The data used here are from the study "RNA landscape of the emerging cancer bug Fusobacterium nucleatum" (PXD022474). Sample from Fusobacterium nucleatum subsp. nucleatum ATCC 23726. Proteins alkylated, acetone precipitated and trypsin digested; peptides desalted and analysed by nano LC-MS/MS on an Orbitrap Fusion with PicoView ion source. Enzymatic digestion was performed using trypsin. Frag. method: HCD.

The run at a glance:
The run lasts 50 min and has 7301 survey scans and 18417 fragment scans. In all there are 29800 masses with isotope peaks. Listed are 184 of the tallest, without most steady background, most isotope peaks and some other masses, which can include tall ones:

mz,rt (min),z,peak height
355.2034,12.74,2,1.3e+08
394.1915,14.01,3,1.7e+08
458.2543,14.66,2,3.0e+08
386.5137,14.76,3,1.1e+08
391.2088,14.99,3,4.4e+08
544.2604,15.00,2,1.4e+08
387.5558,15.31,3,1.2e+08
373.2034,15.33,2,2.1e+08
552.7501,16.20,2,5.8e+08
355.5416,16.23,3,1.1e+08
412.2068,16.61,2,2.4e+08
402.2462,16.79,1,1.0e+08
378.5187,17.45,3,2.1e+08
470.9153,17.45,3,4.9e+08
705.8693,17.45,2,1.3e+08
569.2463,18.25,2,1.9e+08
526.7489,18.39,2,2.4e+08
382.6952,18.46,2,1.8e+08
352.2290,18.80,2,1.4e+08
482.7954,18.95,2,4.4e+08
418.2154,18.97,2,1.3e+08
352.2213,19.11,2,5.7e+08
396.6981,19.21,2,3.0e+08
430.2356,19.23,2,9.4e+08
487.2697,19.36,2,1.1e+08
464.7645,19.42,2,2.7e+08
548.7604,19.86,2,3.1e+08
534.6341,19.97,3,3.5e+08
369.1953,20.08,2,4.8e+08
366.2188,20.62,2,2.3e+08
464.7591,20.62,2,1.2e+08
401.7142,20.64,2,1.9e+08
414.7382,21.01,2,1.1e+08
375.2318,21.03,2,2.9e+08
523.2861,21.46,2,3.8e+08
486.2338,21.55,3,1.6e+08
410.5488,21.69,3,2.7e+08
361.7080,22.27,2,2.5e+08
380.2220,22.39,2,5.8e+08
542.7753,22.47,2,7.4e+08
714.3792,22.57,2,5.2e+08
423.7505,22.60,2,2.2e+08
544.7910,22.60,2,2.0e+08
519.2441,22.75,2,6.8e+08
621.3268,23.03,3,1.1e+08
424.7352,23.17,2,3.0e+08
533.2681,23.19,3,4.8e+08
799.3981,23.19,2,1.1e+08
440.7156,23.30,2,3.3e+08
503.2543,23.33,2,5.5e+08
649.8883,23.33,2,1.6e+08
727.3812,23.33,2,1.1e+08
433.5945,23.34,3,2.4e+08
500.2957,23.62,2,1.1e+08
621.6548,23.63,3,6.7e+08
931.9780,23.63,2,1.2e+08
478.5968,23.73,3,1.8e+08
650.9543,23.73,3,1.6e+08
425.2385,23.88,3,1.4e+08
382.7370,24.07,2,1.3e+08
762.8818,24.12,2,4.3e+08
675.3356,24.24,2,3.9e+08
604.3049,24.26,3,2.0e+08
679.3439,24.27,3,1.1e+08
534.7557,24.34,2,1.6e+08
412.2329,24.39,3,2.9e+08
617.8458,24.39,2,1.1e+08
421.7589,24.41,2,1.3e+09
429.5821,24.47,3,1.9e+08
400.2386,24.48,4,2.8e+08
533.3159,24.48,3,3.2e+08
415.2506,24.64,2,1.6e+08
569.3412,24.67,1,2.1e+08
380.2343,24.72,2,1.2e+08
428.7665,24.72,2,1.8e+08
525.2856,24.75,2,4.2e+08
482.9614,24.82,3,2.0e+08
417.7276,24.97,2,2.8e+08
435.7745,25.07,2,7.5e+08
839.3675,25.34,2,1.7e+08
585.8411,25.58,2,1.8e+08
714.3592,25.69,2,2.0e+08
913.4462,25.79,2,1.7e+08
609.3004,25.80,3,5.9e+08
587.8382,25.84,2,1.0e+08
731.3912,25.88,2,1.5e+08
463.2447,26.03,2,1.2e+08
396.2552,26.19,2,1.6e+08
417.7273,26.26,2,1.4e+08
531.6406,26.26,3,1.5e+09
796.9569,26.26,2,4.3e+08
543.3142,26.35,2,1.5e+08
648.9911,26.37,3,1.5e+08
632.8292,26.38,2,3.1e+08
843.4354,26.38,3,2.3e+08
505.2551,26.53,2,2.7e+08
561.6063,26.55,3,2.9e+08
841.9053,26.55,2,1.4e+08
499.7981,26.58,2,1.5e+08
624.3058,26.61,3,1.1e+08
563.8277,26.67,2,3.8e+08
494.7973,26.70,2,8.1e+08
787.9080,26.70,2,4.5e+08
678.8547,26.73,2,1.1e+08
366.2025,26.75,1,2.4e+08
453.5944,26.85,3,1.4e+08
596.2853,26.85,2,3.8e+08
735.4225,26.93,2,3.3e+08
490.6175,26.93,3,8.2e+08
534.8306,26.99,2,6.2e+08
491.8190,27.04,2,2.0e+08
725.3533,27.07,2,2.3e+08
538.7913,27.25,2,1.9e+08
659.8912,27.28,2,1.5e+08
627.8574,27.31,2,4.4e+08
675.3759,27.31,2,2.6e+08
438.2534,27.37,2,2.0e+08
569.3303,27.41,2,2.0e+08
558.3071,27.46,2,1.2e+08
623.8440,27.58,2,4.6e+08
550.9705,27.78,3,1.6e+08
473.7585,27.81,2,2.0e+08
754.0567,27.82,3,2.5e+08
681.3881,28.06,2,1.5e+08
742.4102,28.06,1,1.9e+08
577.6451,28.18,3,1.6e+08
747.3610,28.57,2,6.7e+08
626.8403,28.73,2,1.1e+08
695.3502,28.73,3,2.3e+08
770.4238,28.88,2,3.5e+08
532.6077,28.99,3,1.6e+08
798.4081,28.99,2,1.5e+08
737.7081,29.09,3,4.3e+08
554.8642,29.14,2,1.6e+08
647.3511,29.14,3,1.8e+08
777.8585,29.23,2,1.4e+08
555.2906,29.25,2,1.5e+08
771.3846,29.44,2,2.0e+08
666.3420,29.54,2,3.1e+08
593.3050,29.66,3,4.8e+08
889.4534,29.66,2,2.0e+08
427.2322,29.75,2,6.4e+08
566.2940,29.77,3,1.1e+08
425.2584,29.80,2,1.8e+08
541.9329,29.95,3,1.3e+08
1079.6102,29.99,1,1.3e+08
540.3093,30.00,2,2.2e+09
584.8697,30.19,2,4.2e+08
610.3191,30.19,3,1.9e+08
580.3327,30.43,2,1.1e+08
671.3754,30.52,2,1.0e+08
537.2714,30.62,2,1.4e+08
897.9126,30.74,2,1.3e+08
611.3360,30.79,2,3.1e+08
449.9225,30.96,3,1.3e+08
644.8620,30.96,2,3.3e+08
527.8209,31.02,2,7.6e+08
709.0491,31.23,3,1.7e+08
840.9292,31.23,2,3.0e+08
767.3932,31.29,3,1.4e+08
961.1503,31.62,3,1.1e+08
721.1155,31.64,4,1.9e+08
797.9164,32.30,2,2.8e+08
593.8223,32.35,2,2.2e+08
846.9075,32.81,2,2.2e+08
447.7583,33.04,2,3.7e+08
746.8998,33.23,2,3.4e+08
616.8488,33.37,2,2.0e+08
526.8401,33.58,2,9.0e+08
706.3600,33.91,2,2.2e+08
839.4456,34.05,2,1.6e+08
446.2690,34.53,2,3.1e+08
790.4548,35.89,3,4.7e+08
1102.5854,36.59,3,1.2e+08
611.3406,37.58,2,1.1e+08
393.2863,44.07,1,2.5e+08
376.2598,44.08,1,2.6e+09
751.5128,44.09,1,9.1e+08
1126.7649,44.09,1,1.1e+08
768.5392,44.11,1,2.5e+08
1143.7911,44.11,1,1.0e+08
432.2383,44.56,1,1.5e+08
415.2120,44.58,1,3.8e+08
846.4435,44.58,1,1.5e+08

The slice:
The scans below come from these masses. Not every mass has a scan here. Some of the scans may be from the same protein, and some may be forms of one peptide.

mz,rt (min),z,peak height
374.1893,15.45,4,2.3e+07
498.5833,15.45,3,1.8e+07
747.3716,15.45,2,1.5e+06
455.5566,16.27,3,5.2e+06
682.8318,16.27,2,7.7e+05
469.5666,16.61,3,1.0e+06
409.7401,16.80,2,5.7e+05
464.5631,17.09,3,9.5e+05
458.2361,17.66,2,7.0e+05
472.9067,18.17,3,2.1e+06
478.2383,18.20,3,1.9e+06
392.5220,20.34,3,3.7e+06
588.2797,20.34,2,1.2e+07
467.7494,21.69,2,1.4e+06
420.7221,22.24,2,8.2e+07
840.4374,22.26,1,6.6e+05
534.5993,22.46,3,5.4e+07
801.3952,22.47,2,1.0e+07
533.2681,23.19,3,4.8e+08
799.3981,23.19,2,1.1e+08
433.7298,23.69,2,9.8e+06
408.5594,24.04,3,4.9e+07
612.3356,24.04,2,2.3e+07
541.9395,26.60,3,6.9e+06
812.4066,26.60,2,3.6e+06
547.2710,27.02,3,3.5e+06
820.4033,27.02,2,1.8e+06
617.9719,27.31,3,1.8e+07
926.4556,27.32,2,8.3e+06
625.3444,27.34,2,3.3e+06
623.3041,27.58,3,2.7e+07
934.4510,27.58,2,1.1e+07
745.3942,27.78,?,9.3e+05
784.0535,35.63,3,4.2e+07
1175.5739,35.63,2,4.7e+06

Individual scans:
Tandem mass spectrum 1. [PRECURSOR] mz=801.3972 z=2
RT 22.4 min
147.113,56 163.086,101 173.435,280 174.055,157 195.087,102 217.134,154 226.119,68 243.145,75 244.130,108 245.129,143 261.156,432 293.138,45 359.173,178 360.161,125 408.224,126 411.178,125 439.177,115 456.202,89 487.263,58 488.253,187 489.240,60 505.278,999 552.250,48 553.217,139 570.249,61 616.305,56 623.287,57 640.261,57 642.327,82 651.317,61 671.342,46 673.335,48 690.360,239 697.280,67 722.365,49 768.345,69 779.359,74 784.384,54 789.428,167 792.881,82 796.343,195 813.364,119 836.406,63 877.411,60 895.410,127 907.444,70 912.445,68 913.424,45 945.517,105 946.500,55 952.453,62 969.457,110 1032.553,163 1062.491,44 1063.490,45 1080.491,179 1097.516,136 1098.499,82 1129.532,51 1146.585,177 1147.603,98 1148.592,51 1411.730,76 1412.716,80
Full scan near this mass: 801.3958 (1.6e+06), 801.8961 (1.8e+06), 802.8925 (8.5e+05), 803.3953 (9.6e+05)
Putative peptide: W[Trp->Kynurenin]AGHNSGVVGQPFNK (prob. 0.90)
Protein: Major outer membrane protein (HMPREF0397_1003, D5RCR8)
Annotation: y1 147.11, y2 261.16, y3 408.22, y4 505.28, y6 690.36, y7 789.43, y9 945.52, y10 1032.55, y11 1146.59, y12^2 642.33, y14 1411.73, b4 456.20, b5 570.25, b8 813.36, b9 912.45, b10 969.46, b11 1097.52, y2-18 243.15, y2-17 244.13, y4-17 488.25, y5-17 616.31, y6-17 673.34, b5-17 553.22, b7-17 697.28, b8-17 796.34, b9-17 895.41, b11-17 1080.49, a1 163.09, prec-17^2 792.88, int GH 195.09, int PF-28 217.13, int QP 226.12, int PF 245.13, int PFN 359.17

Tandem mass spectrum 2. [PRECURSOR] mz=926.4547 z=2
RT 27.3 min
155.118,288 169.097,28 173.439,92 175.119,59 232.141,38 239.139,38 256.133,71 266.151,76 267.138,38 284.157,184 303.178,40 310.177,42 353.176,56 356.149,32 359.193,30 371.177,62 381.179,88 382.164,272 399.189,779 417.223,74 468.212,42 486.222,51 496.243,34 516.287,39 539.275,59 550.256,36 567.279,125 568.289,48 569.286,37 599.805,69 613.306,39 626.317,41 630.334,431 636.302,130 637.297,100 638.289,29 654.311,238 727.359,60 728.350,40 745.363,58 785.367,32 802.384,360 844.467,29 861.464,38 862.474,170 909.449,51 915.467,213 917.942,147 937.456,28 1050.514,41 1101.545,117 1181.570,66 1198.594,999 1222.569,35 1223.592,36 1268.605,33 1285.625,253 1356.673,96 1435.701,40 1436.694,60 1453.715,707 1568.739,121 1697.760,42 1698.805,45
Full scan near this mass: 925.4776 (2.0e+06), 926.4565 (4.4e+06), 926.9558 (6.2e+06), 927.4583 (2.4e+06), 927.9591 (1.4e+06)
Putative peptide: [Delta:H(2)C(2)]-KEDPASPWLGDNVNAGR (prob. 0.90)
Protein: Major outer membrane protein (HMPREF0397_1003, D5RCR8)
Annotation: y1 175.12, y2 232.14, y3 303.18, y4 417.22, y5 516.29, y6 630.33, y7 745.36, y8 802.38, y9 915.47, y10 1101.55, y11 1198.59, y11^2 599.81, y12 1285.63, y13 1356.67, y14 1453.72, y14^2 727.36, y15 1568.74, y16 1697.76, b1 155.12, b2 284.16, b3 399.19, b4 496.24, b5 567.28, b6 654.31, b8 937.46, b9 1050.51, b11 1222.57, b13 1435.70, y6-17 613.31, y8-17 785.37, y11-17 1181.57, y12-17 1268.61, y14-17 1436.69, b2-18 266.15, b2-17 267.14, b3-18 381.18, b3-17 382.16, b5-17 550.26, b6-18 636.30, a6 626.32, a8 909.45, prec-17^2 917.94, int PA 169.10

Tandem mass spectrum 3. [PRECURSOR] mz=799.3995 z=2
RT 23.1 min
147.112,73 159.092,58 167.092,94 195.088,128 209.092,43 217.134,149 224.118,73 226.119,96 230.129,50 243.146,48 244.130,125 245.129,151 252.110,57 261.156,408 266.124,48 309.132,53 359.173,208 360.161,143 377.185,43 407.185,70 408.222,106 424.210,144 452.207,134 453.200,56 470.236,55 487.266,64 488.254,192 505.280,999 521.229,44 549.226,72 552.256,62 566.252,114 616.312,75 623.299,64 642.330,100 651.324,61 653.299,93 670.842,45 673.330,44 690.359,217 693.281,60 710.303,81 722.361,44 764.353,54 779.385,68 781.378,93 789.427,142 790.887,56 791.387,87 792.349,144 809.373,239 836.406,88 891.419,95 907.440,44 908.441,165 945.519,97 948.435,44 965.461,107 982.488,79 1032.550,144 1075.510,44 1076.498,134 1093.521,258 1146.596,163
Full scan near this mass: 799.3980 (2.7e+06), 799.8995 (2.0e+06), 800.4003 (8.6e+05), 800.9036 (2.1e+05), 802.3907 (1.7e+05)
Against scan 1, this peptide measures about 4.00 Da lighter. Shared peaks include scan 1's y3, y4, y6, y7, y9, y10, y11 and y12^2. Moved by the same mass: that scan's b4 to 452.21, b5 to 566.25, b8 to 809.37, b9 to 908.44, b10 to 965.46.
Putative peptide: WAGHNSGVVGQPFNK (prob. 0.99)
Protein: Major outer membrane protein (HMPREF0397_1003, D5RCR8)
Annotation: y1 147.11, y2 261.16, y3 408.22, y4 505.28, y6 690.36, y7 789.43, y9 945.52, y10 1032.55, y11 1146.60, y12^2 642.33, y13^2 670.84, b4 452.21, b5 566.25, b7 710.30, b8 809.37, b9 908.44, b10 965.46, b11 1093.52, y2-18 243.15, y2-17 244.13, y4-18 487.27, y4-17 488.25, y5-17 616.31, y6-17 673.33, b5-17 549.23, b7-17 693.28, b8-17 792.35, b9-17 891.42, b10-17 948.44, b11-18 1075.51, b11-17 1076.50, a2 230.13, a4 424.21, a8 781.38, prec-17^2 790.89, int GH-28 167.09, int GH 195.09, int PF-28 217.13, int QP 226.12, int PF 245.13, int HN 252.11, int AGH 266.12, int GHN 309.13, int PFN 359.17, immonium W 159.09, prec-17^2 M+1 791.39

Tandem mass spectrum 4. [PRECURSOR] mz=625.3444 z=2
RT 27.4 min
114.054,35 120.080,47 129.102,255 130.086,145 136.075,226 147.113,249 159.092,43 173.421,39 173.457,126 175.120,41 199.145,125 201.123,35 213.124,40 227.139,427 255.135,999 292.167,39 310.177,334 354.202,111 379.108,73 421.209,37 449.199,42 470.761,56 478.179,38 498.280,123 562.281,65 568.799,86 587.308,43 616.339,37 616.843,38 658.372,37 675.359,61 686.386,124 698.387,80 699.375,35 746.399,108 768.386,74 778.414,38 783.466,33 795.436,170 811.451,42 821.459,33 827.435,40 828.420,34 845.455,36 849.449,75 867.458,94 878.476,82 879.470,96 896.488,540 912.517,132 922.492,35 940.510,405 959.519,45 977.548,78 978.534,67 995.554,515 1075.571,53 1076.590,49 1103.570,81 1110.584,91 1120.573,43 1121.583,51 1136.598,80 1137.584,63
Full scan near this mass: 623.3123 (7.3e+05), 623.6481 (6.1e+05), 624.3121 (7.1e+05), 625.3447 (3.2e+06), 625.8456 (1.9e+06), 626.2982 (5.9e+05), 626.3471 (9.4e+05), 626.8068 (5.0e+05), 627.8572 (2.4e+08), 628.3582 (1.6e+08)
Putative peptide: [Delta:H(2)C(2)]-IDVTSRLEYK (prob. 0.50)
Protein: Major outer membrane protein (HMPREF0397_1003, D5RCR8), if the peptide is right
Annotation: y1 147.11, y2 310.18, y6 795.44, y7 896.49, y8 995.55, y8^2 498.28, y9 1110.58, b2 255.14, b3 354.20, b6 698.39, b8 940.51, b8^2 470.76, b9 1103.57, y1-18 129.10, y1-17 130.09, y2-18 292.17, y3-18 421.21, y6-17 778.41, y7-18 878.48, y7-17 879.47, y8-18 977.55, y8-17 978.53, b8-18 922.49, a2 227.14, a8 912.52, prec-18^2 616.34, int VT 201.12, immonium Y 136.08, prec-18^2 M+1 616.84

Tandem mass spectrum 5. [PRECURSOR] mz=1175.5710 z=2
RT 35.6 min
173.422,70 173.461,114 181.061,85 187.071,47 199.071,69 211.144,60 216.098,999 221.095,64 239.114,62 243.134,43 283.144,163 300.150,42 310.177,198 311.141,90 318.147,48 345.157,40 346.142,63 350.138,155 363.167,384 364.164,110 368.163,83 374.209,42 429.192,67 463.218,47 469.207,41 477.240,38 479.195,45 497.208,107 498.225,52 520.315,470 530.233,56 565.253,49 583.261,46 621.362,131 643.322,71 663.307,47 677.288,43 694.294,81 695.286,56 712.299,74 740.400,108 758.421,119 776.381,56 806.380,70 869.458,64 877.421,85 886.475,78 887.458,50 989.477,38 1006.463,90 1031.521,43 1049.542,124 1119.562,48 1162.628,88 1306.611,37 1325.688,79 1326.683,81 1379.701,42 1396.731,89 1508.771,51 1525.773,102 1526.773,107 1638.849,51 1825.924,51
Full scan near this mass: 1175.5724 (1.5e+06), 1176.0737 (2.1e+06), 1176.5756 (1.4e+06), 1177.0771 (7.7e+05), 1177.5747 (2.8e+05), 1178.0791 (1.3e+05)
Putative peptide: SQFYGEIEAYLYQHTPLYK (prob. 0.99)
Protein: Major outer membrane protein (HMPREF0397_1003, D5RCR8)
Annotation: y2 310.18, y4 520.32, y5 621.36, y6 758.42, y7 886.48, y8 1049.54, y9 1162.63, y10 1325.69, y11 1396.73, y12 1525.77, y13 1638.85, b2 216.10, b3 363.17, b6 712.30, y7-17 869.46, y8-18 1031.52, y11-17 1379.70, b2-17 199.07, b3-18 345.16, b3-17 346.14, int GE 187.07, int PL 211.14, int YG 221.10, int HT 239.11, int EI 243.13, int FY-28 283.14, int FY 311.14, int YGE 350.14, int FYG 368.16, int PLY 374.21, int YQH 429.19, int YGEI 463.22, int FYGE 497.21, int YQHT 530.23, y10 M+1 1326.68, y12 M+1 1526.77

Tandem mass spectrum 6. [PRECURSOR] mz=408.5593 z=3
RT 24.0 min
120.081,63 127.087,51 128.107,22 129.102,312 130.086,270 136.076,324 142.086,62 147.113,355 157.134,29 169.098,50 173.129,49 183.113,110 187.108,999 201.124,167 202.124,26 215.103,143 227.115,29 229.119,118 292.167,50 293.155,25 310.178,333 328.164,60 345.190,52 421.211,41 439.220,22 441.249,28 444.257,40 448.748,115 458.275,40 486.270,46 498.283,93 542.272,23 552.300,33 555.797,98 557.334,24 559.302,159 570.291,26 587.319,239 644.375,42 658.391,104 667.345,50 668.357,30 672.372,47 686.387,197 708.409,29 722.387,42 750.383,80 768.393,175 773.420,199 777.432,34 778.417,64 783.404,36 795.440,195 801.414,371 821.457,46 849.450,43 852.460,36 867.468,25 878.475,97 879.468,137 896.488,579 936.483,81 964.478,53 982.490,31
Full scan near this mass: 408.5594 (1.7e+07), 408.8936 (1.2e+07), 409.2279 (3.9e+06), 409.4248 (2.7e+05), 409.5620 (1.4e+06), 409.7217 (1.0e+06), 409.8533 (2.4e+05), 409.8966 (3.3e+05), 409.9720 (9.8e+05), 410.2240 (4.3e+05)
Putative peptide: IDVTSRLEYK (prob. 0.99)
Protein: Major outer membrane protein (HMPREF0397_1003, D5RCR8)
Annotation: y1 147.11, y2 310.18, y3 439.22, y4 552.30, y5 708.41, y6 795.44, y7 896.49, y7^2 448.75, y8^2 498.28, y9^2 555.80, b2 229.12, b6 672.37, y1-18 129.10, y1-17 130.09, y2-18 292.17, y2-17 293.16, y3-18 421.21, y6-18 777.43, y6-17 778.42, y7-18 878.48, y7-17 879.47, a2 201.12, a6 644.38, int DV-28 187.11, int DV 215.10, int TSR 345.19, int VTSR 444.26, int TSRL 458.28, int SRLE 486.27, immonium Y 136.08

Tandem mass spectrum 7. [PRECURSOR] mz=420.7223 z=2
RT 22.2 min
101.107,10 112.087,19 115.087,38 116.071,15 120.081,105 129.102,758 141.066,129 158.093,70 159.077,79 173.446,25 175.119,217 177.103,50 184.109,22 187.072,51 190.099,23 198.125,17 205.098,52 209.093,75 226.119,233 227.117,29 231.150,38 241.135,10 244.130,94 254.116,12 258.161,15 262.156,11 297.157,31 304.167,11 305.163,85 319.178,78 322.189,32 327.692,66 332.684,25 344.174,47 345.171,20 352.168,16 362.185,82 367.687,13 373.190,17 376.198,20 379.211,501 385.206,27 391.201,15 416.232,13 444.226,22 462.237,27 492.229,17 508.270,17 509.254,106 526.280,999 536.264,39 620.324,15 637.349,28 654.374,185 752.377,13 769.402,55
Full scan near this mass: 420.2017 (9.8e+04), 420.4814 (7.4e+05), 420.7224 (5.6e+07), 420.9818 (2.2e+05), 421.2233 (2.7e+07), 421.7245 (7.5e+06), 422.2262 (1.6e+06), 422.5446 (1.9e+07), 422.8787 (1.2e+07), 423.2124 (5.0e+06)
Putative peptide: ADKFGFR (prob. 0.99)
Protein: Major outer membrane protein (HMPREF0397_1003, D5RCR8)
Annotation: y1 175.12, y2 322.19, y3 379.21, y4 526.28, y5 654.37, y5^2 327.69, y6 769.40, y6^2 385.21, b2 187.07, b4 462.24, y1-17 158.09, y2-17 305.16, y3-17 362.19, y4-18 508.27, y4-17 509.25, y5-17 637.35, y5-17^2 319.18, y6-17 752.38, y6-18^2 376.20, b3-18 297.16, b4-18 444.23, a2 159.08, int FG-28 177.10, int FG 205.10, int DK 244.13, int FGF 352.17, int DKF 391.20, immonium K 101.11, immonium R-17 112.09, immonium F 120.08

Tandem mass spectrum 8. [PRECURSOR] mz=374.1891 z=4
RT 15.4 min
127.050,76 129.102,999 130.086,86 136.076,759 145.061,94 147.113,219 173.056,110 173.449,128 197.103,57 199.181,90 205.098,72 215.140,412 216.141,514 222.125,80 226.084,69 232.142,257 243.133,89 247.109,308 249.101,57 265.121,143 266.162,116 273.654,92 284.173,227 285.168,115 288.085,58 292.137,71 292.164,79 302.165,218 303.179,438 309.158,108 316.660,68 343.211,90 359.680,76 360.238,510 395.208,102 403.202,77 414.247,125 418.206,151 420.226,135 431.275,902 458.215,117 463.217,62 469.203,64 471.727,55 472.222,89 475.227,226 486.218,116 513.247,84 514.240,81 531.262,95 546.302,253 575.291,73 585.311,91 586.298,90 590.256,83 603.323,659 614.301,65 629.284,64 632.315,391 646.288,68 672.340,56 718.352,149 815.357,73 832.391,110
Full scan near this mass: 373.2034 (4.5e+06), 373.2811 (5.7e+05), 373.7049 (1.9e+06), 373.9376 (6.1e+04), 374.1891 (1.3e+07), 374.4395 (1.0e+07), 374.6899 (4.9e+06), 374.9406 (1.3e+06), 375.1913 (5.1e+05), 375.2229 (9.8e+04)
Putative peptide: LEYKQNN[Deamidated]GDAGRK (prob. 0.99)
Protein: Major outer membrane protein (HMPREF0397_1003, D5RCR8)
Annotation: y1 147.11, y3 360.24, y4 431.28, y4^2 216.14, y5 546.30, y5^2 273.65, y6 603.32, y6^2 302.17, y7 718.35, y7^2 359.68, y8 832.39, b2 243.13, y1-18 129.10, y1-17 130.09, y3-17 343.21, y4-17 414.25, y6-18 585.31, y6-17 586.30, y9-18^2 471.73, y9-17^2 472.22, a2 215.14, int N[Deamidated]G-28 145.06, int N[Deamidated]G 173.06, int AGR 285.17, int N[Deamidated]GD 288.09, int YKQ 420.23, immonium Y 136.08

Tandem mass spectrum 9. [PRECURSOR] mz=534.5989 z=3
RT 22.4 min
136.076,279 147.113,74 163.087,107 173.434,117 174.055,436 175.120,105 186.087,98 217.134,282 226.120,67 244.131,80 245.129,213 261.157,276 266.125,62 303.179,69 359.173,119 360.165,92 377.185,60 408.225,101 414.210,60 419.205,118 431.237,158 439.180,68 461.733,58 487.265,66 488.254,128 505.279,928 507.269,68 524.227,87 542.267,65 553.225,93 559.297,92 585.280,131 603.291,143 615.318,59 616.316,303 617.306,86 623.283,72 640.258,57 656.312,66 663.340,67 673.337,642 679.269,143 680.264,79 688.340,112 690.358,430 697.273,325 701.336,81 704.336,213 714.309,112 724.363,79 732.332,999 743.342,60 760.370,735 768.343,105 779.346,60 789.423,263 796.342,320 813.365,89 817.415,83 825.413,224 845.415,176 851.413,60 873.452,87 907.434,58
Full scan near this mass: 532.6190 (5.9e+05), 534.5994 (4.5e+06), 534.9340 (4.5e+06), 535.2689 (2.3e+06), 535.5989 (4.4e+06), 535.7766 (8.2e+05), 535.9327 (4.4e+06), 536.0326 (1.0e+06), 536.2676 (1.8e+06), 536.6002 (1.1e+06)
Same neutral mass as scan 1, in a different charge state and at about the same time. Recurring here: that scan's b8, y1, y2, y3, y4, y6 and y7.
Putative peptide: W[Trp->Kynurenin]AGHNSGVVGQPFNK (prob. 0.90)
Protein: Major outer membrane protein (HMPREF0397_1003, D5RCR8)
Annotation: y1 147.11, y2 261.16, y3 408.23, y4 505.28, y6 690.36, y7 789.42, b8 813.37, y2-17 244.13, y4-18 487.27, y4-17 488.25, y5-17 616.32, y6-17 673.34, b7-17 697.27, b8-17 796.34, a1 163.09, int AGH 266.13, int PFN 359.17

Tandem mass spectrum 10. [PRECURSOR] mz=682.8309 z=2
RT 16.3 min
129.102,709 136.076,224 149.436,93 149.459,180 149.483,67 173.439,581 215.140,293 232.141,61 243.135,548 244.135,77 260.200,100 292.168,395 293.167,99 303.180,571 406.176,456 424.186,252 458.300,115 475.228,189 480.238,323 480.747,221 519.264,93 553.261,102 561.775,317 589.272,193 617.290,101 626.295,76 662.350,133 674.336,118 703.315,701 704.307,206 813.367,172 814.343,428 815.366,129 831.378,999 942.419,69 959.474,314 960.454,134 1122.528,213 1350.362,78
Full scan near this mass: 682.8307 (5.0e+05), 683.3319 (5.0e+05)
Against scan 8, this peptide measures about 129.08 Da lighter. The peaks in common include that scan's b2. Moved by the same mass: scan 8's y7 to 589.27 (y6 here), y8 to 703.32 (y7 here).
Putative peptide: LEYKQNNGDAGR (prob. 0.99)
Protein: Major outer membrane protein (HMPREF0397_1003, D5RCR8)
Annotation: y2 232.14, y3 303.18, y5 475.23, y6 589.27, y7 703.32, y8 831.38, y9 959.47, y9^2 480.24, y10 1122.53, y10^2 561.78, y11^2 626.30, b2 243.14, b5 662.35, y8-18 813.37, y8-17 814.34, y10-17^2 553.26, y11-18^2 617.29, a2 215.14, int YK 292.17, immonium Y 136.08

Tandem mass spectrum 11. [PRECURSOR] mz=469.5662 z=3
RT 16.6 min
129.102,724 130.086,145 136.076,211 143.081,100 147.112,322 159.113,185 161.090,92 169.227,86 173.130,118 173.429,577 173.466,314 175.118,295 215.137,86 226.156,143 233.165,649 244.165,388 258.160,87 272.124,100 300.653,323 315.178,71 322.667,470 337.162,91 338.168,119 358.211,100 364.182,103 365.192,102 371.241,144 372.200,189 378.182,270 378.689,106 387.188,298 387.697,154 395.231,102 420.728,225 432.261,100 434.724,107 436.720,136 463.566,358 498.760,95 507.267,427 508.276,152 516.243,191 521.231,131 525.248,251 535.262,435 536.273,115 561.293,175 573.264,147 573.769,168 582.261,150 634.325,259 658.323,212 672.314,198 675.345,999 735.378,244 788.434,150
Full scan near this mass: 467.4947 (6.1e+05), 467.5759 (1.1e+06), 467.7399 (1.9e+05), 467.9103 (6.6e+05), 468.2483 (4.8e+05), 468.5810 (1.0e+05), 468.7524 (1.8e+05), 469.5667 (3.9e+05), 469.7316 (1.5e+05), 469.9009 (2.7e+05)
Putative peptide: TRNYHTLM[Dioxidation]NPK (prob. 0.90)
Protein: Major outer membrane protein (HMPREF0397_1003, D5RCR8)
Annotation: y1 147.11, y2 244.17, y3 358.21, y4 521.23, y5 634.33, y6 735.38, y7^2 436.72, b2 258.16, b3 372.20, b4 535.26, b5 672.31, b6^2 387.19, b8^2 525.25, b9^2 582.26, y1-18 129.10, y1-17 130.09, y2-18 226.16, b6-18^2 378.18, b7-18^2 434.72, b8-18^2 516.24, b9-18^2 573.26, a4 507.27, prec-18^3 463.57, immonium Y 136.08, b9-18^2 M+1 573.77

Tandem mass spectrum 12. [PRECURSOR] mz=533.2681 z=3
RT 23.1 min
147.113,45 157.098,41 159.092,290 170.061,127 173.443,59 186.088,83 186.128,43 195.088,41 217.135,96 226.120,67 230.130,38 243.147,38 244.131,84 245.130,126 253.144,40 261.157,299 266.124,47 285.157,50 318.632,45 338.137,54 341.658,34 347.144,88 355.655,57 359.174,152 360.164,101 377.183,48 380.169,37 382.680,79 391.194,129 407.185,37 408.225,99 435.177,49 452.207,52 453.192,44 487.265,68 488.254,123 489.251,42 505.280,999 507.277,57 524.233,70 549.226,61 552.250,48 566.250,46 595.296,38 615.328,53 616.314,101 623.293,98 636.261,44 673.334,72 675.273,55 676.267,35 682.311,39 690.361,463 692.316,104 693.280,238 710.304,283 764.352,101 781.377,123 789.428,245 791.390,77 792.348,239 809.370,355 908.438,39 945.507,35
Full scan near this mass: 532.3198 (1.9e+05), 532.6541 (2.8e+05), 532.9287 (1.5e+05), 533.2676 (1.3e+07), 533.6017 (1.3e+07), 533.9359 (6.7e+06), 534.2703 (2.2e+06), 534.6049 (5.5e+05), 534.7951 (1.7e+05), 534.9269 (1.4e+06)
The same neutral mass as scan 3, in a different charge state and at about the same time. Recurring here: scan 3's b9, y1, y2, y3, y4, y6, y7 and y9.
Putative peptide: WAGHNSGVVGQPFNK (prob. 0.99)
Protein: Major outer membrane protein (HMPREF0397_1003, D5RCR8)
Annotation: y1 147.11, y2 261.16, y3 408.23, y4 505.28, y4^2 253.14, y6 690.36, y7 789.43, y9 945.51, b4 452.21, b5 566.25, b7 710.30, b7^2 355.66, b8 809.37, b9 908.44, y2-18 243.15, y2-17 244.13, y3-17 391.19, y4-18 487.27, y4-17 488.25, y5-17 616.31, y6-17 673.33, b5-17 549.23, b6-17 636.26, b6-17^2 318.63, b7-17 693.28, b7-17^2 347.14, b8-17 792.35, a2 230.13, a7 682.31, a8 781.38, int GV 157.10, int GQ 186.09, int GH 195.09, int PF-28 217.14, int QP 226.12, int PF 245.13, int AGH 266.12, int VGQ 285.16, int PFN 359.17, int AGHN 380.17, immonium W 159.09

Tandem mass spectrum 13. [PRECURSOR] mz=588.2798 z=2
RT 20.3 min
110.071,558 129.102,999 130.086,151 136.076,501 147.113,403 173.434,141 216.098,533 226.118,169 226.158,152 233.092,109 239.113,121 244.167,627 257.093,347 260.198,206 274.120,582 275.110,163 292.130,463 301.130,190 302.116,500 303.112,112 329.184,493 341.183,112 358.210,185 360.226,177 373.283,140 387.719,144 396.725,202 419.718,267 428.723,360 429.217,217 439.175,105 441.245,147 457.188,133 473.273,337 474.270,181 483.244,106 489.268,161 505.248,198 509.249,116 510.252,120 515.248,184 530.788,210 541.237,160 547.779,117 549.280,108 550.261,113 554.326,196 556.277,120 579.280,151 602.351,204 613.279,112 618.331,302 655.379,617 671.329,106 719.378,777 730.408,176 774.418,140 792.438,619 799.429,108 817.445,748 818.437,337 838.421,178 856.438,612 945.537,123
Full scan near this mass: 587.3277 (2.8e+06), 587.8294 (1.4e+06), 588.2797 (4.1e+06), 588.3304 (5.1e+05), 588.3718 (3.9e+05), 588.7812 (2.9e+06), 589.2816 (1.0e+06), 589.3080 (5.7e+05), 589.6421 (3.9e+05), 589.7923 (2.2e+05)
Against scan 11, this peptide measures about 231.13 Da lighter. Shared peaks include that scan's y1, y2 and y3.
Putative peptide: [Acetyl]-NYHTLM[Oxidation]NPK (prob. 0.85)
Protein: Major outer membrane protein (HMPREF0397_1003, D5RCR8)
Annotation: y1 147.11, y2 244.17, y3 358.21, y4 505.25, y5 618.33, y6 719.38, y7 856.44, y7^2 428.72, y8^2 510.25, b3 457.19, y1-18 129.10, y1-17 130.09, y2-18 226.16, y3-17 341.18, y4-64 441.25, y6-64 655.38, y7-64 792.44, y7-18 838.42, y7-64^2 396.73, y7-18^2 419.72, b2-18 302.12, b3-18 439.18, a2 292.13, prec-18^2 579.28, immonium H 110.07, immonium Y 136.08

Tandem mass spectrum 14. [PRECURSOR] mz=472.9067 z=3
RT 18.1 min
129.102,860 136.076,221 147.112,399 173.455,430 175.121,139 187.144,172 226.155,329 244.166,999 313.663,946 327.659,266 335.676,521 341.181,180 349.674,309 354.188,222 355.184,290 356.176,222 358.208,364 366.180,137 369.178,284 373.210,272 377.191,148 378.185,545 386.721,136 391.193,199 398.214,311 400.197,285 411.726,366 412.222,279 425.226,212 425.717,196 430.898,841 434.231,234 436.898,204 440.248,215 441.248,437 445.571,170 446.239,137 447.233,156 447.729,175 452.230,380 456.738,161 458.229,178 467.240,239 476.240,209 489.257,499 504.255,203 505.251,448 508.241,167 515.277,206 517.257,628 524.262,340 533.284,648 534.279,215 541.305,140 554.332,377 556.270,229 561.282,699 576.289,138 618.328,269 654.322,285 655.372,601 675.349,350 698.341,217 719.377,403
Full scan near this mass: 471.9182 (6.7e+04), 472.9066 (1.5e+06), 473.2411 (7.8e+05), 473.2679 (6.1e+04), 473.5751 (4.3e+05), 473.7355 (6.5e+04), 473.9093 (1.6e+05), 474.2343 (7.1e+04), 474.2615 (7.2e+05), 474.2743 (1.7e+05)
Compared with scan 11, this peptide measures about 10.02 Da heavier. The peaks in common include scan 11's y1, y2 and y3.
Putative peptide: [Delta:H(2)C(2)]-TRNYHTLM[Oxidation]NPK (prob. 0.70)
Protein: Major outer membrane protein (HMPREF0397_1003, D5RCR8), if the peptide is right
Annotation: y1 147.11, y2 244.17, y3 358.21, y4 505.25, y5 618.33, y6 719.38, b3 398.21, b4 561.28, b5 698.34, b5^2 349.67, b6^2 400.20, b7^2 456.74, y1-18 129.10, y2-18 226.16, y3-17 341.18, y4-64 441.25, y5-64 554.33, b6-18^2 391.19, b7-18^2 447.73, a4 533.28, prec-17^3 467.24, immonium Y 136.08

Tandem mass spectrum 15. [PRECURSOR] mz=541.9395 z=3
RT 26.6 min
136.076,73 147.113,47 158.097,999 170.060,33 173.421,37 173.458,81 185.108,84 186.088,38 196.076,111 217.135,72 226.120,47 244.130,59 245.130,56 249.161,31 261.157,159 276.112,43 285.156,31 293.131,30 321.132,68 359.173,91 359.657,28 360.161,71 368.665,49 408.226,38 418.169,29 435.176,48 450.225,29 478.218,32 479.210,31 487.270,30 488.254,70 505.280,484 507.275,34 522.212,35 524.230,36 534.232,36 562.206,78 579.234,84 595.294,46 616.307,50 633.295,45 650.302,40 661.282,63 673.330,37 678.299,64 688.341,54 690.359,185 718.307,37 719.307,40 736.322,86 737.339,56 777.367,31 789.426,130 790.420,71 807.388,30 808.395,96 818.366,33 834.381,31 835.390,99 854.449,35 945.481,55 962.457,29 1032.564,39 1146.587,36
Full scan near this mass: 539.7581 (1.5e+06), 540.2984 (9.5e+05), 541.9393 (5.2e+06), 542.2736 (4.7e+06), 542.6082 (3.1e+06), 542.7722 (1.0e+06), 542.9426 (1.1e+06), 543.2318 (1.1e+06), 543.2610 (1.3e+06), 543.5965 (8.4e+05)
Relative to scan 3, this peptide measures about 26.01 Da heavier. Recurring here: scan 3's y1, y2, y3, y4, y6, y7, y10 and y11. Moved by the same mass: that scan's b4 to 478.22, b7 to 736.32, b8 to 835.39.
Putative peptide: [Delta:H(2)C(2)]-WAGHNSGVVGQPFNK (prob. 0.85)
Protein: Major outer membrane protein (HMPREF0397_1003, D5RCR8)
Annotation: y1 147.11, y2 261.16, y3 408.23, y4 505.28, y6 690.36, y7 789.43, y10 1032.56, y11 1146.59, b4 478.22, b7 736.32, b7^2 368.67, b8 835.39, y2-17 244.13, y4-18 487.27, y4-17 488.25, y5-17 616.31, y6-17 673.33, b6-18 661.28, b7-18 718.31, b7-18^2 359.66, b8-17 818.37, a1 185.11, a4 450.23, a8 807.39, int VGQ 285.16, int PFN 359.17

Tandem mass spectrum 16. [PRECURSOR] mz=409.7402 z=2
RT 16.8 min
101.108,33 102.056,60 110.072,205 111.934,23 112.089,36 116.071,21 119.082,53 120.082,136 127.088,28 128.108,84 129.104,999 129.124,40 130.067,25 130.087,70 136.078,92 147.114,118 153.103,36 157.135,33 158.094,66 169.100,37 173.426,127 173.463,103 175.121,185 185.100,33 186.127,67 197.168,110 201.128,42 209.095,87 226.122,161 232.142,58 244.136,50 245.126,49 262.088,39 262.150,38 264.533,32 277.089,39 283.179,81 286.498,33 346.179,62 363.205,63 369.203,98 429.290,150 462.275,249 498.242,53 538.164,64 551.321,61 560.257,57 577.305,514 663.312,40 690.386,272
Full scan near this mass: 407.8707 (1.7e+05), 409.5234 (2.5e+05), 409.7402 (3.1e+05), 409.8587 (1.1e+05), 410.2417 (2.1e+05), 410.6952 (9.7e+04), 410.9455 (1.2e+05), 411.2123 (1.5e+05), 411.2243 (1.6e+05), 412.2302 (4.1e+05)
Putative peptide: KIDVTSR (prob. 0.99)
Protein: Major outer membrane protein (HMPREF0397_1003, D5RCR8)
Annotation: y1 175.12, y2 262.15, y3 363.21, y4 462.28, y5 577.31, y6 690.39, y1-17 158.09, y2-17 245.13, y3-17 346.18, a1 101.11, immonium R-17 112.09

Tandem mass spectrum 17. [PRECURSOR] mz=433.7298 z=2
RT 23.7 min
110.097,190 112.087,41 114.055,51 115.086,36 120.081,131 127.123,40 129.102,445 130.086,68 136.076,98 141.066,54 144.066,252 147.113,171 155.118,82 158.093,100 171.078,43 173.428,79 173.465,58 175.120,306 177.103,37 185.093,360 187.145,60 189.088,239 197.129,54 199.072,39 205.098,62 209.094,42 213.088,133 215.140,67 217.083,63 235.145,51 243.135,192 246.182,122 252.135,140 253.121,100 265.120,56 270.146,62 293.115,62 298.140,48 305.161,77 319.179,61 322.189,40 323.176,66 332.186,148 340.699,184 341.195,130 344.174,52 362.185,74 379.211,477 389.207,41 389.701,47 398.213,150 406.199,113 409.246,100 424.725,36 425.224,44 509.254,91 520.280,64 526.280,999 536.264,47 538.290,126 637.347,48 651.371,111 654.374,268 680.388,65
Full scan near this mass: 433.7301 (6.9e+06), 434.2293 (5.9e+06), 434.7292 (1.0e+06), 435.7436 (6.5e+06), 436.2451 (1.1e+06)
Against scan 7, this peptide measures about 26.01 Da heavier. The peaks in common include that scan's y1, y2, y3, y4 and y5. Shifted by that mass: scan 7's b2 to 213.09.
Putative peptide: [Delta:H(2)C(2)]-ADKFGFR (prob. 0.85)
Protein: Major outer membrane protein (HMPREF0397_1003, D5RCR8)
Annotation: y1 175.12, y2 322.19, y3 379.21, y4 526.28, y5 654.37, b2 213.09, y1-17 158.09, y2-17 305.16, y3-17 362.19, y4-17 509.25, y5-17 637.35, y5-17^2 319.18, b3-18 323.18, a2 185.09, prec-18^2 424.73, int FG-28 177.10, int FG 205.10, immonium R-17 112.09, immonium F 120.08

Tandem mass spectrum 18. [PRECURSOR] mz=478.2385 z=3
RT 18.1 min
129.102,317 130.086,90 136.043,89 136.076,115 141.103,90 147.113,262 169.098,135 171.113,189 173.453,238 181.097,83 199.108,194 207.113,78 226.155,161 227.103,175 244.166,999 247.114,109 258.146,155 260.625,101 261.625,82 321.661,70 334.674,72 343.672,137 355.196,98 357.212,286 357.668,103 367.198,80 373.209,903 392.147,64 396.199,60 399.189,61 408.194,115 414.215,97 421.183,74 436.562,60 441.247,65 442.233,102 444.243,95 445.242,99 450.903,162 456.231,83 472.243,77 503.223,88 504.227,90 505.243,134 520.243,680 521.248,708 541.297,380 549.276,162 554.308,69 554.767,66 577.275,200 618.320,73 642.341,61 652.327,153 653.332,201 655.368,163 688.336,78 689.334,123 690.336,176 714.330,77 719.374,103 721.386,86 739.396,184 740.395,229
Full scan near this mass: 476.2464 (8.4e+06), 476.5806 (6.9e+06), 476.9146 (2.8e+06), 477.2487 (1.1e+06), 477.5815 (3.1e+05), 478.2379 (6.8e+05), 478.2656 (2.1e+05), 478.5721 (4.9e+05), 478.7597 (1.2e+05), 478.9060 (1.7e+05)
Compared with scan 13, the neutral mass is about 257.15 Da heavier. The peaks in common include scan 13's y1, y2, y4, y5 and y6. Shifted by that mass: scan 13's b3 to 714.33 (b5 here).
Putative peptide: [Acetyl]-TRNYHTLM[Oxidation]NPK (prob. 0.70)
Protein: Major outer membrane protein (HMPREF0397_1003, D5RCR8), if the peptide is right
Annotation: y1 147.11, y2 244.17, y4 505.24, y5 618.32, y6 719.37, b3 414.22, b4 577.28, b5 714.33, b5^2 357.67, b6^2 408.19, y1-18 129.10, y1-17 130.09, y2-18 226.16, y4-64 441.25, b3-18 396.20, b6-18^2 399.19, a4 549.28, prec-18^3 472.24, immonium Y 136.08

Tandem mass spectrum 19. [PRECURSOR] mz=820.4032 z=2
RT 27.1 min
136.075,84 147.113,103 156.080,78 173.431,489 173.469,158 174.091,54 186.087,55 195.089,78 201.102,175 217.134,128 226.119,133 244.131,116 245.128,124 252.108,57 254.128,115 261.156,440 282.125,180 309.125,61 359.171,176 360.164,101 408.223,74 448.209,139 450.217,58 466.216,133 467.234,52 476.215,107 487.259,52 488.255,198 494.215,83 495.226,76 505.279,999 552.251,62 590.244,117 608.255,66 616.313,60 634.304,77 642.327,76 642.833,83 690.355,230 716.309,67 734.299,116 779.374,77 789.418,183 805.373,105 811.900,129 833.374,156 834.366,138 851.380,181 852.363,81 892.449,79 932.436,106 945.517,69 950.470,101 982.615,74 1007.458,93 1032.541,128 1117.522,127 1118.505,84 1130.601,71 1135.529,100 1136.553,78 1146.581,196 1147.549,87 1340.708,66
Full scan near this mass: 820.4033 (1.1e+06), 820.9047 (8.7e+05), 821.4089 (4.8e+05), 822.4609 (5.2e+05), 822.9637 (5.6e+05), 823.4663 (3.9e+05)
Against scan 3, this peptide measures about 42.01 Da heavier. Recurring here: scan 3's y3, y4, y6, y7, y9, y10, y11 and y12^2. Shifted by that mass: that scan's b4 to 494.22, b5 to 608.26, b8 to 851.38, b10 to 1007.46, b11 to 1135.53.
Putative peptide: [Acetyl]-WAGHNSGVVGQPFNK (prob. 0.90)
Protein: Major outer membrane protein (HMPREF0397_1003, D5RCR8)
Annotation: y1 147.11, y2 261.16, y3 408.22, y4 505.28, y6 690.36, y7 789.42, y9 945.52, y10 1032.54, y11 1146.58, y12^2 642.33, b4 494.22, b5 608.26, b8 851.38, b10 1007.46, b11 1135.53, y2-17 244.13, y4-17 488.26, y5-17 616.31, b2-18 282.13, b5-18 590.24, b7-18 734.30, b8-18 833.37, b8-17 834.37, b9-18 932.44, b10-18^2 495.23, b11-18 1117.52, b11-17 1118.51, a1 201.10, a4 466.22, prec-17^2 811.90, int GQ 186.09, int GH 195.09, int PF-28 217.13, int QP 226.12, int PF 245.13, int HN 252.11, int PFN 359.17, y12^2 M+1 642.83

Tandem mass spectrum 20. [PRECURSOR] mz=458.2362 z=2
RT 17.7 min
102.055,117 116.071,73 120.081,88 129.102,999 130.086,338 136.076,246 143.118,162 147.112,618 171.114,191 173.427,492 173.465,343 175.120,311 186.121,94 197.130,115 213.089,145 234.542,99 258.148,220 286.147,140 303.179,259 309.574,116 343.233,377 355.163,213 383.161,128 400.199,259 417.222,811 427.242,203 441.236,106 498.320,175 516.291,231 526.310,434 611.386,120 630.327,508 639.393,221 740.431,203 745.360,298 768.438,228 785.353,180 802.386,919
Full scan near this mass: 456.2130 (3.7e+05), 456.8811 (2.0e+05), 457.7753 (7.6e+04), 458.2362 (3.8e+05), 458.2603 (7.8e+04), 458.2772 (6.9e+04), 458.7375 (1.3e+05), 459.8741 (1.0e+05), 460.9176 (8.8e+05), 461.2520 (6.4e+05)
Relative to scan 2, this peptide measures about 936.44 Da lighter. The peaks in common include scan 2's y1, y3, y4, y5, y7 and y8.
Putative peptide: LGDNVNAGR (prob. 0.99)
Protein: Major outer membrane protein (HMPREF0397_1003, D5RCR8)
Annotation: y1 175.12, y3 303.18, y4 417.22, y5 516.29, y7 745.36, y8 802.39, b2 171.11, y4-17 400.20, y8-17 785.35, b4-17 383.16, a2 143.12, a3 258.15

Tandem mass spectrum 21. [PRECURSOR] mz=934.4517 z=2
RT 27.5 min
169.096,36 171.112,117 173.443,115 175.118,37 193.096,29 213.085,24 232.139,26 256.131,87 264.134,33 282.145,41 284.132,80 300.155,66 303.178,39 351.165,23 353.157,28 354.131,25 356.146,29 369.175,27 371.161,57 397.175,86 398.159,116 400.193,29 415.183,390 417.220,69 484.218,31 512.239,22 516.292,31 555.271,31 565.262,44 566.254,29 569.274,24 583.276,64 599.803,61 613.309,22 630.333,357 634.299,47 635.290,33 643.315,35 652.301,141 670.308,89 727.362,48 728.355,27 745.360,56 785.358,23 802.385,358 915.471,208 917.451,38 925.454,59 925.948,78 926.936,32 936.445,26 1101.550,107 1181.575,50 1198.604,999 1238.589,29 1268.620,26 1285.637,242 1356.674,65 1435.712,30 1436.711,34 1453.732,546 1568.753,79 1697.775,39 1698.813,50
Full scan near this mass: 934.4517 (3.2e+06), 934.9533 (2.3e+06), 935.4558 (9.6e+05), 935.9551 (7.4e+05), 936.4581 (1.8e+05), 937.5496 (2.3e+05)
Against scan 2, the neutral mass is about 15.99 Da heavier. Recurring here: scan 2's y11, y11^2, y12, y13, y14, y14^2, y15 and y16. Moved by the same mass: scan 2's b1 to 171.11, b2 to 300.16, b3 to 415.18, b4 to 512.24, b5 to 583.28.
Putative peptide: [Acetyl]-KEDPASPWLGDNVNAGR (prob. 0.90)
Protein: Major outer membrane protein (HMPREF0397_1003, D5RCR8)
Annotation: y1 175.12, y2 232.14, y3 303.18, y4 417.22, y5 516.29, y6 630.33, y7 745.36, y8 802.39, y9 915.47, y10 1101.55, y11 1198.60, y11^2 599.80, y12 1285.64, y12^2 643.32, y13 1356.67, y14 1453.73, y14^2 727.36, y15 1568.75, y16 1697.78, b1 171.11, b2 300.16, b3 415.18, b4 512.24, b5 583.28, b6 670.31, b11 1238.59, y4-17 400.19, y6-17 613.31, y8-17 785.36, y11-17 1181.58, y12-17 1268.62, y14-18 1435.71, y14-17 1436.71, b2-18 282.15, b3-18 397.18, b3-17 398.16, b5-18 565.26, b5-17 566.25, b6-18 652.30, prec-18^2 925.45, prec-17^2 925.95, int PAS 256.13, int PWLGD 569.27

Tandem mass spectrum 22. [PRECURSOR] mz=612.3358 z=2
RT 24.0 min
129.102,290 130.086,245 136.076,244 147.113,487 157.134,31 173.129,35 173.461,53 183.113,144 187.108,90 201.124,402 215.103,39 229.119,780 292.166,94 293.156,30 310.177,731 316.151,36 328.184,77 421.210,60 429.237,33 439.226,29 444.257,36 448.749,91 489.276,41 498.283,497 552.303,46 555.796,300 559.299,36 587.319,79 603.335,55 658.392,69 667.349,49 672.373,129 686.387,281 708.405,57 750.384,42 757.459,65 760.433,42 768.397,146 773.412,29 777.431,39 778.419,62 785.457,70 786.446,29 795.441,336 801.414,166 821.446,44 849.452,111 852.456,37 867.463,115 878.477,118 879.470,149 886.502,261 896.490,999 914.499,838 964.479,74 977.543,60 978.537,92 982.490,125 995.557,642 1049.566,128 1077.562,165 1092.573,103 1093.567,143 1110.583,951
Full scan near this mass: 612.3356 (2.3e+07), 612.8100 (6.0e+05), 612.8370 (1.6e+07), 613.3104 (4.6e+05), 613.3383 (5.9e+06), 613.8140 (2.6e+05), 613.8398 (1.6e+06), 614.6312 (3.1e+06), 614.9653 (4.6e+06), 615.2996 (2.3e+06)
The same neutral mass as scan 6, at another charge and at about the same time. The peaks in common include that scan's y3, y4, y5, y6, y7, y7^2, y8^2 and y9^2.
Putative peptide: IDVTSRLEYK (prob. 0.99)
Protein: Major outer membrane protein (HMPREF0397_1003, D5RCR8)
Annotation: y1 147.11, y2 310.18, y3 439.23, y4 552.30, y5 708.41, y6 795.44, y7 896.49, y7^2 448.75, y8 995.56, y8^2 498.28, y9 1110.58, y9^2 555.80, b2 229.12, b4 429.24, b6 672.37, b7 785.46, b8 914.50, b9 1077.56, y1-18 129.10, y1-17 130.09, y2-18 292.17, y3-18 421.21, y6-18 777.43, y6-17 778.42, y7-18 878.48, y7-17 879.47, y8-18 977.54, y8-17 978.54, y8-18^2 489.28, y9-18 1092.57, y9-17 1093.57, a2 201.12, a7 757.46, a8 886.50, a9 1049.57, prec-18^2 603.34, int DV-28 187.11, int DV 215.10, int DVT 316.15, int VTSR 444.26, immonium Y 136.08

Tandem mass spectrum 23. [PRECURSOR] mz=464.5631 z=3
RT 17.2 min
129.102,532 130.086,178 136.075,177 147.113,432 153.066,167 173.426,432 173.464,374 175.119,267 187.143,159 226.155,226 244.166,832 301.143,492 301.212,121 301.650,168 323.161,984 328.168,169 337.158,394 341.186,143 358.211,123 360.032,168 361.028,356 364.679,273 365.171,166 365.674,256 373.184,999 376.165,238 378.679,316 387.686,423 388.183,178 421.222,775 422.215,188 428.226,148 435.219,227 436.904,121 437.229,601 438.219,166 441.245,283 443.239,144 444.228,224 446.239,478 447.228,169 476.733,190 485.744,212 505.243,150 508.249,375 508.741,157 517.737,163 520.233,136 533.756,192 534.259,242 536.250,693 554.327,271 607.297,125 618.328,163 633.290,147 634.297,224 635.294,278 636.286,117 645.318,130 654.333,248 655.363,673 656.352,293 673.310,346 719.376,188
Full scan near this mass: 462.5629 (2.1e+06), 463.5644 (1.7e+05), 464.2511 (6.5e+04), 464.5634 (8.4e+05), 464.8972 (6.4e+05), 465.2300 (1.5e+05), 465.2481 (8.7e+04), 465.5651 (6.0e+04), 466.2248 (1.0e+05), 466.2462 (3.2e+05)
Relative to scan 11, the neutral mass is about 15.01 Da lighter. Recurring here: that scan's y1, y2 and y3. Moved by the same mass, divided by the ion's charge: that scan's b8^2 to 517.74.
Putative peptide: TRN[Deamidated]YHTLM[Oxidation]NPK (prob. 0.98)
Protein: Major outer membrane protein (HMPREF0397_1003, D5RCR8)
Annotation: y1 147.11, y2 244.17, y3 358.21, y4 505.24, y5 618.33, y6 719.38, b3 373.18, b4 536.25, b5 673.31, b5^2 337.16, b6^2 387.69, b7^2 444.23, b8^2 517.74, y1-18 129.10, y1-17 130.09, y2-18 226.16, y3-17 341.19, y4-64 441.25, b6-18^2 378.68, b7-18^2 435.22, b8-18^2 508.74, immonium Y 136.08

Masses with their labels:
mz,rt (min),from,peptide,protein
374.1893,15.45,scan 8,LEYKQNN[Deamidated]GDAGRK,Major outer membrane protein (D5RCR8)
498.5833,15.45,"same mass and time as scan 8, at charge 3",LEYKQNN[Deamidated]GDAGRK,Major outer membrane protein (D5RCR8)
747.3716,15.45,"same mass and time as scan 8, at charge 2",LEYKQNN[Deamidated]GDAGRK,Major outer membrane protein (D5RCR8)
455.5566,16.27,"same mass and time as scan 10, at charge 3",LEYKQNNGDAGR,Major outer membrane protein (D5RCR8)
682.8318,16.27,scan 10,LEYKQNNGDAGR,Major outer membrane protein (D5RCR8)
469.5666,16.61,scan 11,TRNYHTLM[Dioxidation]NPK,Major outer membrane protein (D5RCR8)
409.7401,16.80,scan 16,KIDVTSR,Major outer membrane protein (D5RCR8)
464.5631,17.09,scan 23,TRN[Deamidated]YHTLM[Oxidation]NPK,Major outer membrane protein (D5RCR8)
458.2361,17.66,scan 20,LGDNVNAGR,Major outer membrane protein (D5RCR8)
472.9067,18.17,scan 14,[Delta:H(2)C(2)]-TRNYHTLM[Oxidation]NPK (uncertain),"Major outer membrane protein (D5RCR8), if the peptide is right"
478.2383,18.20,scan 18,[Acetyl]-TRNYHTLM[Oxidation]NPK (uncertain),"Major outer membrane protein (D5RCR8), if the peptide is right"
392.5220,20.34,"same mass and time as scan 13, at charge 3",[Acetyl]-NYHTLM[Oxidation]NPK,Major outer membrane protein (D5RCR8)
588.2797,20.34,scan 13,[Acetyl]-NYHTLM[Oxidation]NPK,Major outer membrane protein (D5RCR8)
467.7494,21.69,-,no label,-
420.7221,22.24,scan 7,ADKFGFR,Major outer membrane protein (D5RCR8)
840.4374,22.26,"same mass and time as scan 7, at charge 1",ADKFGFR,Major outer membrane protein (D5RCR8)
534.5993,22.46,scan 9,W[Trp->Kynurenin]AGHNSGVVGQPFNK,Major outer membrane protein (D5RCR8)
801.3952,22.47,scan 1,W[Trp->Kynurenin]AGHNSGVVGQPFNK,Major outer membrane protein (D5RCR8)
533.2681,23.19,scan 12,WAGHNSGVVGQPFNK,Major outer membrane protein (D5RCR8)
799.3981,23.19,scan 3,WAGHNSGVVGQPFNK,Major outer membrane protein (D5RCR8)
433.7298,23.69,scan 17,[Delta:H(2)C(2)]-ADKFGFR,Major outer membrane protein (D5RCR8)
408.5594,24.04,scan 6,IDVTSRLEYK,Major outer membrane protein (D5RCR8)
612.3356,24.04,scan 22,IDVTSRLEYK,Major outer membrane protein (D5RCR8)
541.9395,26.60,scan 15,[Delta:H(2)C(2)]-WAGHNSGVVGQPFNK,Major outer membrane protein (D5RCR8)
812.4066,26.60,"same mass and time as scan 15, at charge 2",[Delta:H(2)C(2)]-WAGHNSGVVGQPFNK,Major outer membrane protein (D5RCR8)
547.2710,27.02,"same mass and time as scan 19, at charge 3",[Acetyl]-WAGHNSGVVGQPFNK,Major outer membrane protein (D5RCR8)
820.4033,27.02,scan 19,[Acetyl]-WAGHNSGVVGQPFNK,Major outer membrane protein (D5RCR8)
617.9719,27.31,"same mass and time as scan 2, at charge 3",[Delta:H(2)C(2)]-KEDPASPWLGDNVNAGR,Major outer membrane protein (D5RCR8)
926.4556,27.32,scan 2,[Delta:H(2)C(2)]-KEDPASPWLGDNVNAGR,Major outer membrane protein (D5RCR8)
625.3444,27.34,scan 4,[Delta:H(2)C(2)]-IDVTSRLEYK (uncertain),"Major outer membrane protein (D5RCR8), if the peptide is right"
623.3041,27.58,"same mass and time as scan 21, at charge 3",[Acetyl]-KEDPASPWLGDNVNAGR,Major outer membrane protein (D5RCR8)
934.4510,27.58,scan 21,[Acetyl]-KEDPASPWLGDNVNAGR,Major outer membrane protein (D5RCR8)
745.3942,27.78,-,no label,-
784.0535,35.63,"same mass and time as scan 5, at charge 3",SQFYGEIEAYLYQHTPLYK,Major outer membrane protein (D5RCR8)
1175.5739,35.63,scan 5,SQFYGEIEAYLYQHTPLYK,Major outer membrane protein (D5RCR8)

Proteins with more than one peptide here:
- Scans 1, 2, 3, 5, 6, 7, 8, 9, 10, 11, 12, 13, 15, 16, 17, 19, 20, 21, 22 and 23: 11 peptides of Major outer membrane protein (HMPREF0397_1003, D5RCR8). These scans cover residues 77-93, 112-122, 146-165, 187-193, 200-214 and 261-279 of its 368 residues. Scans 4, 14 and 18 may belong here too.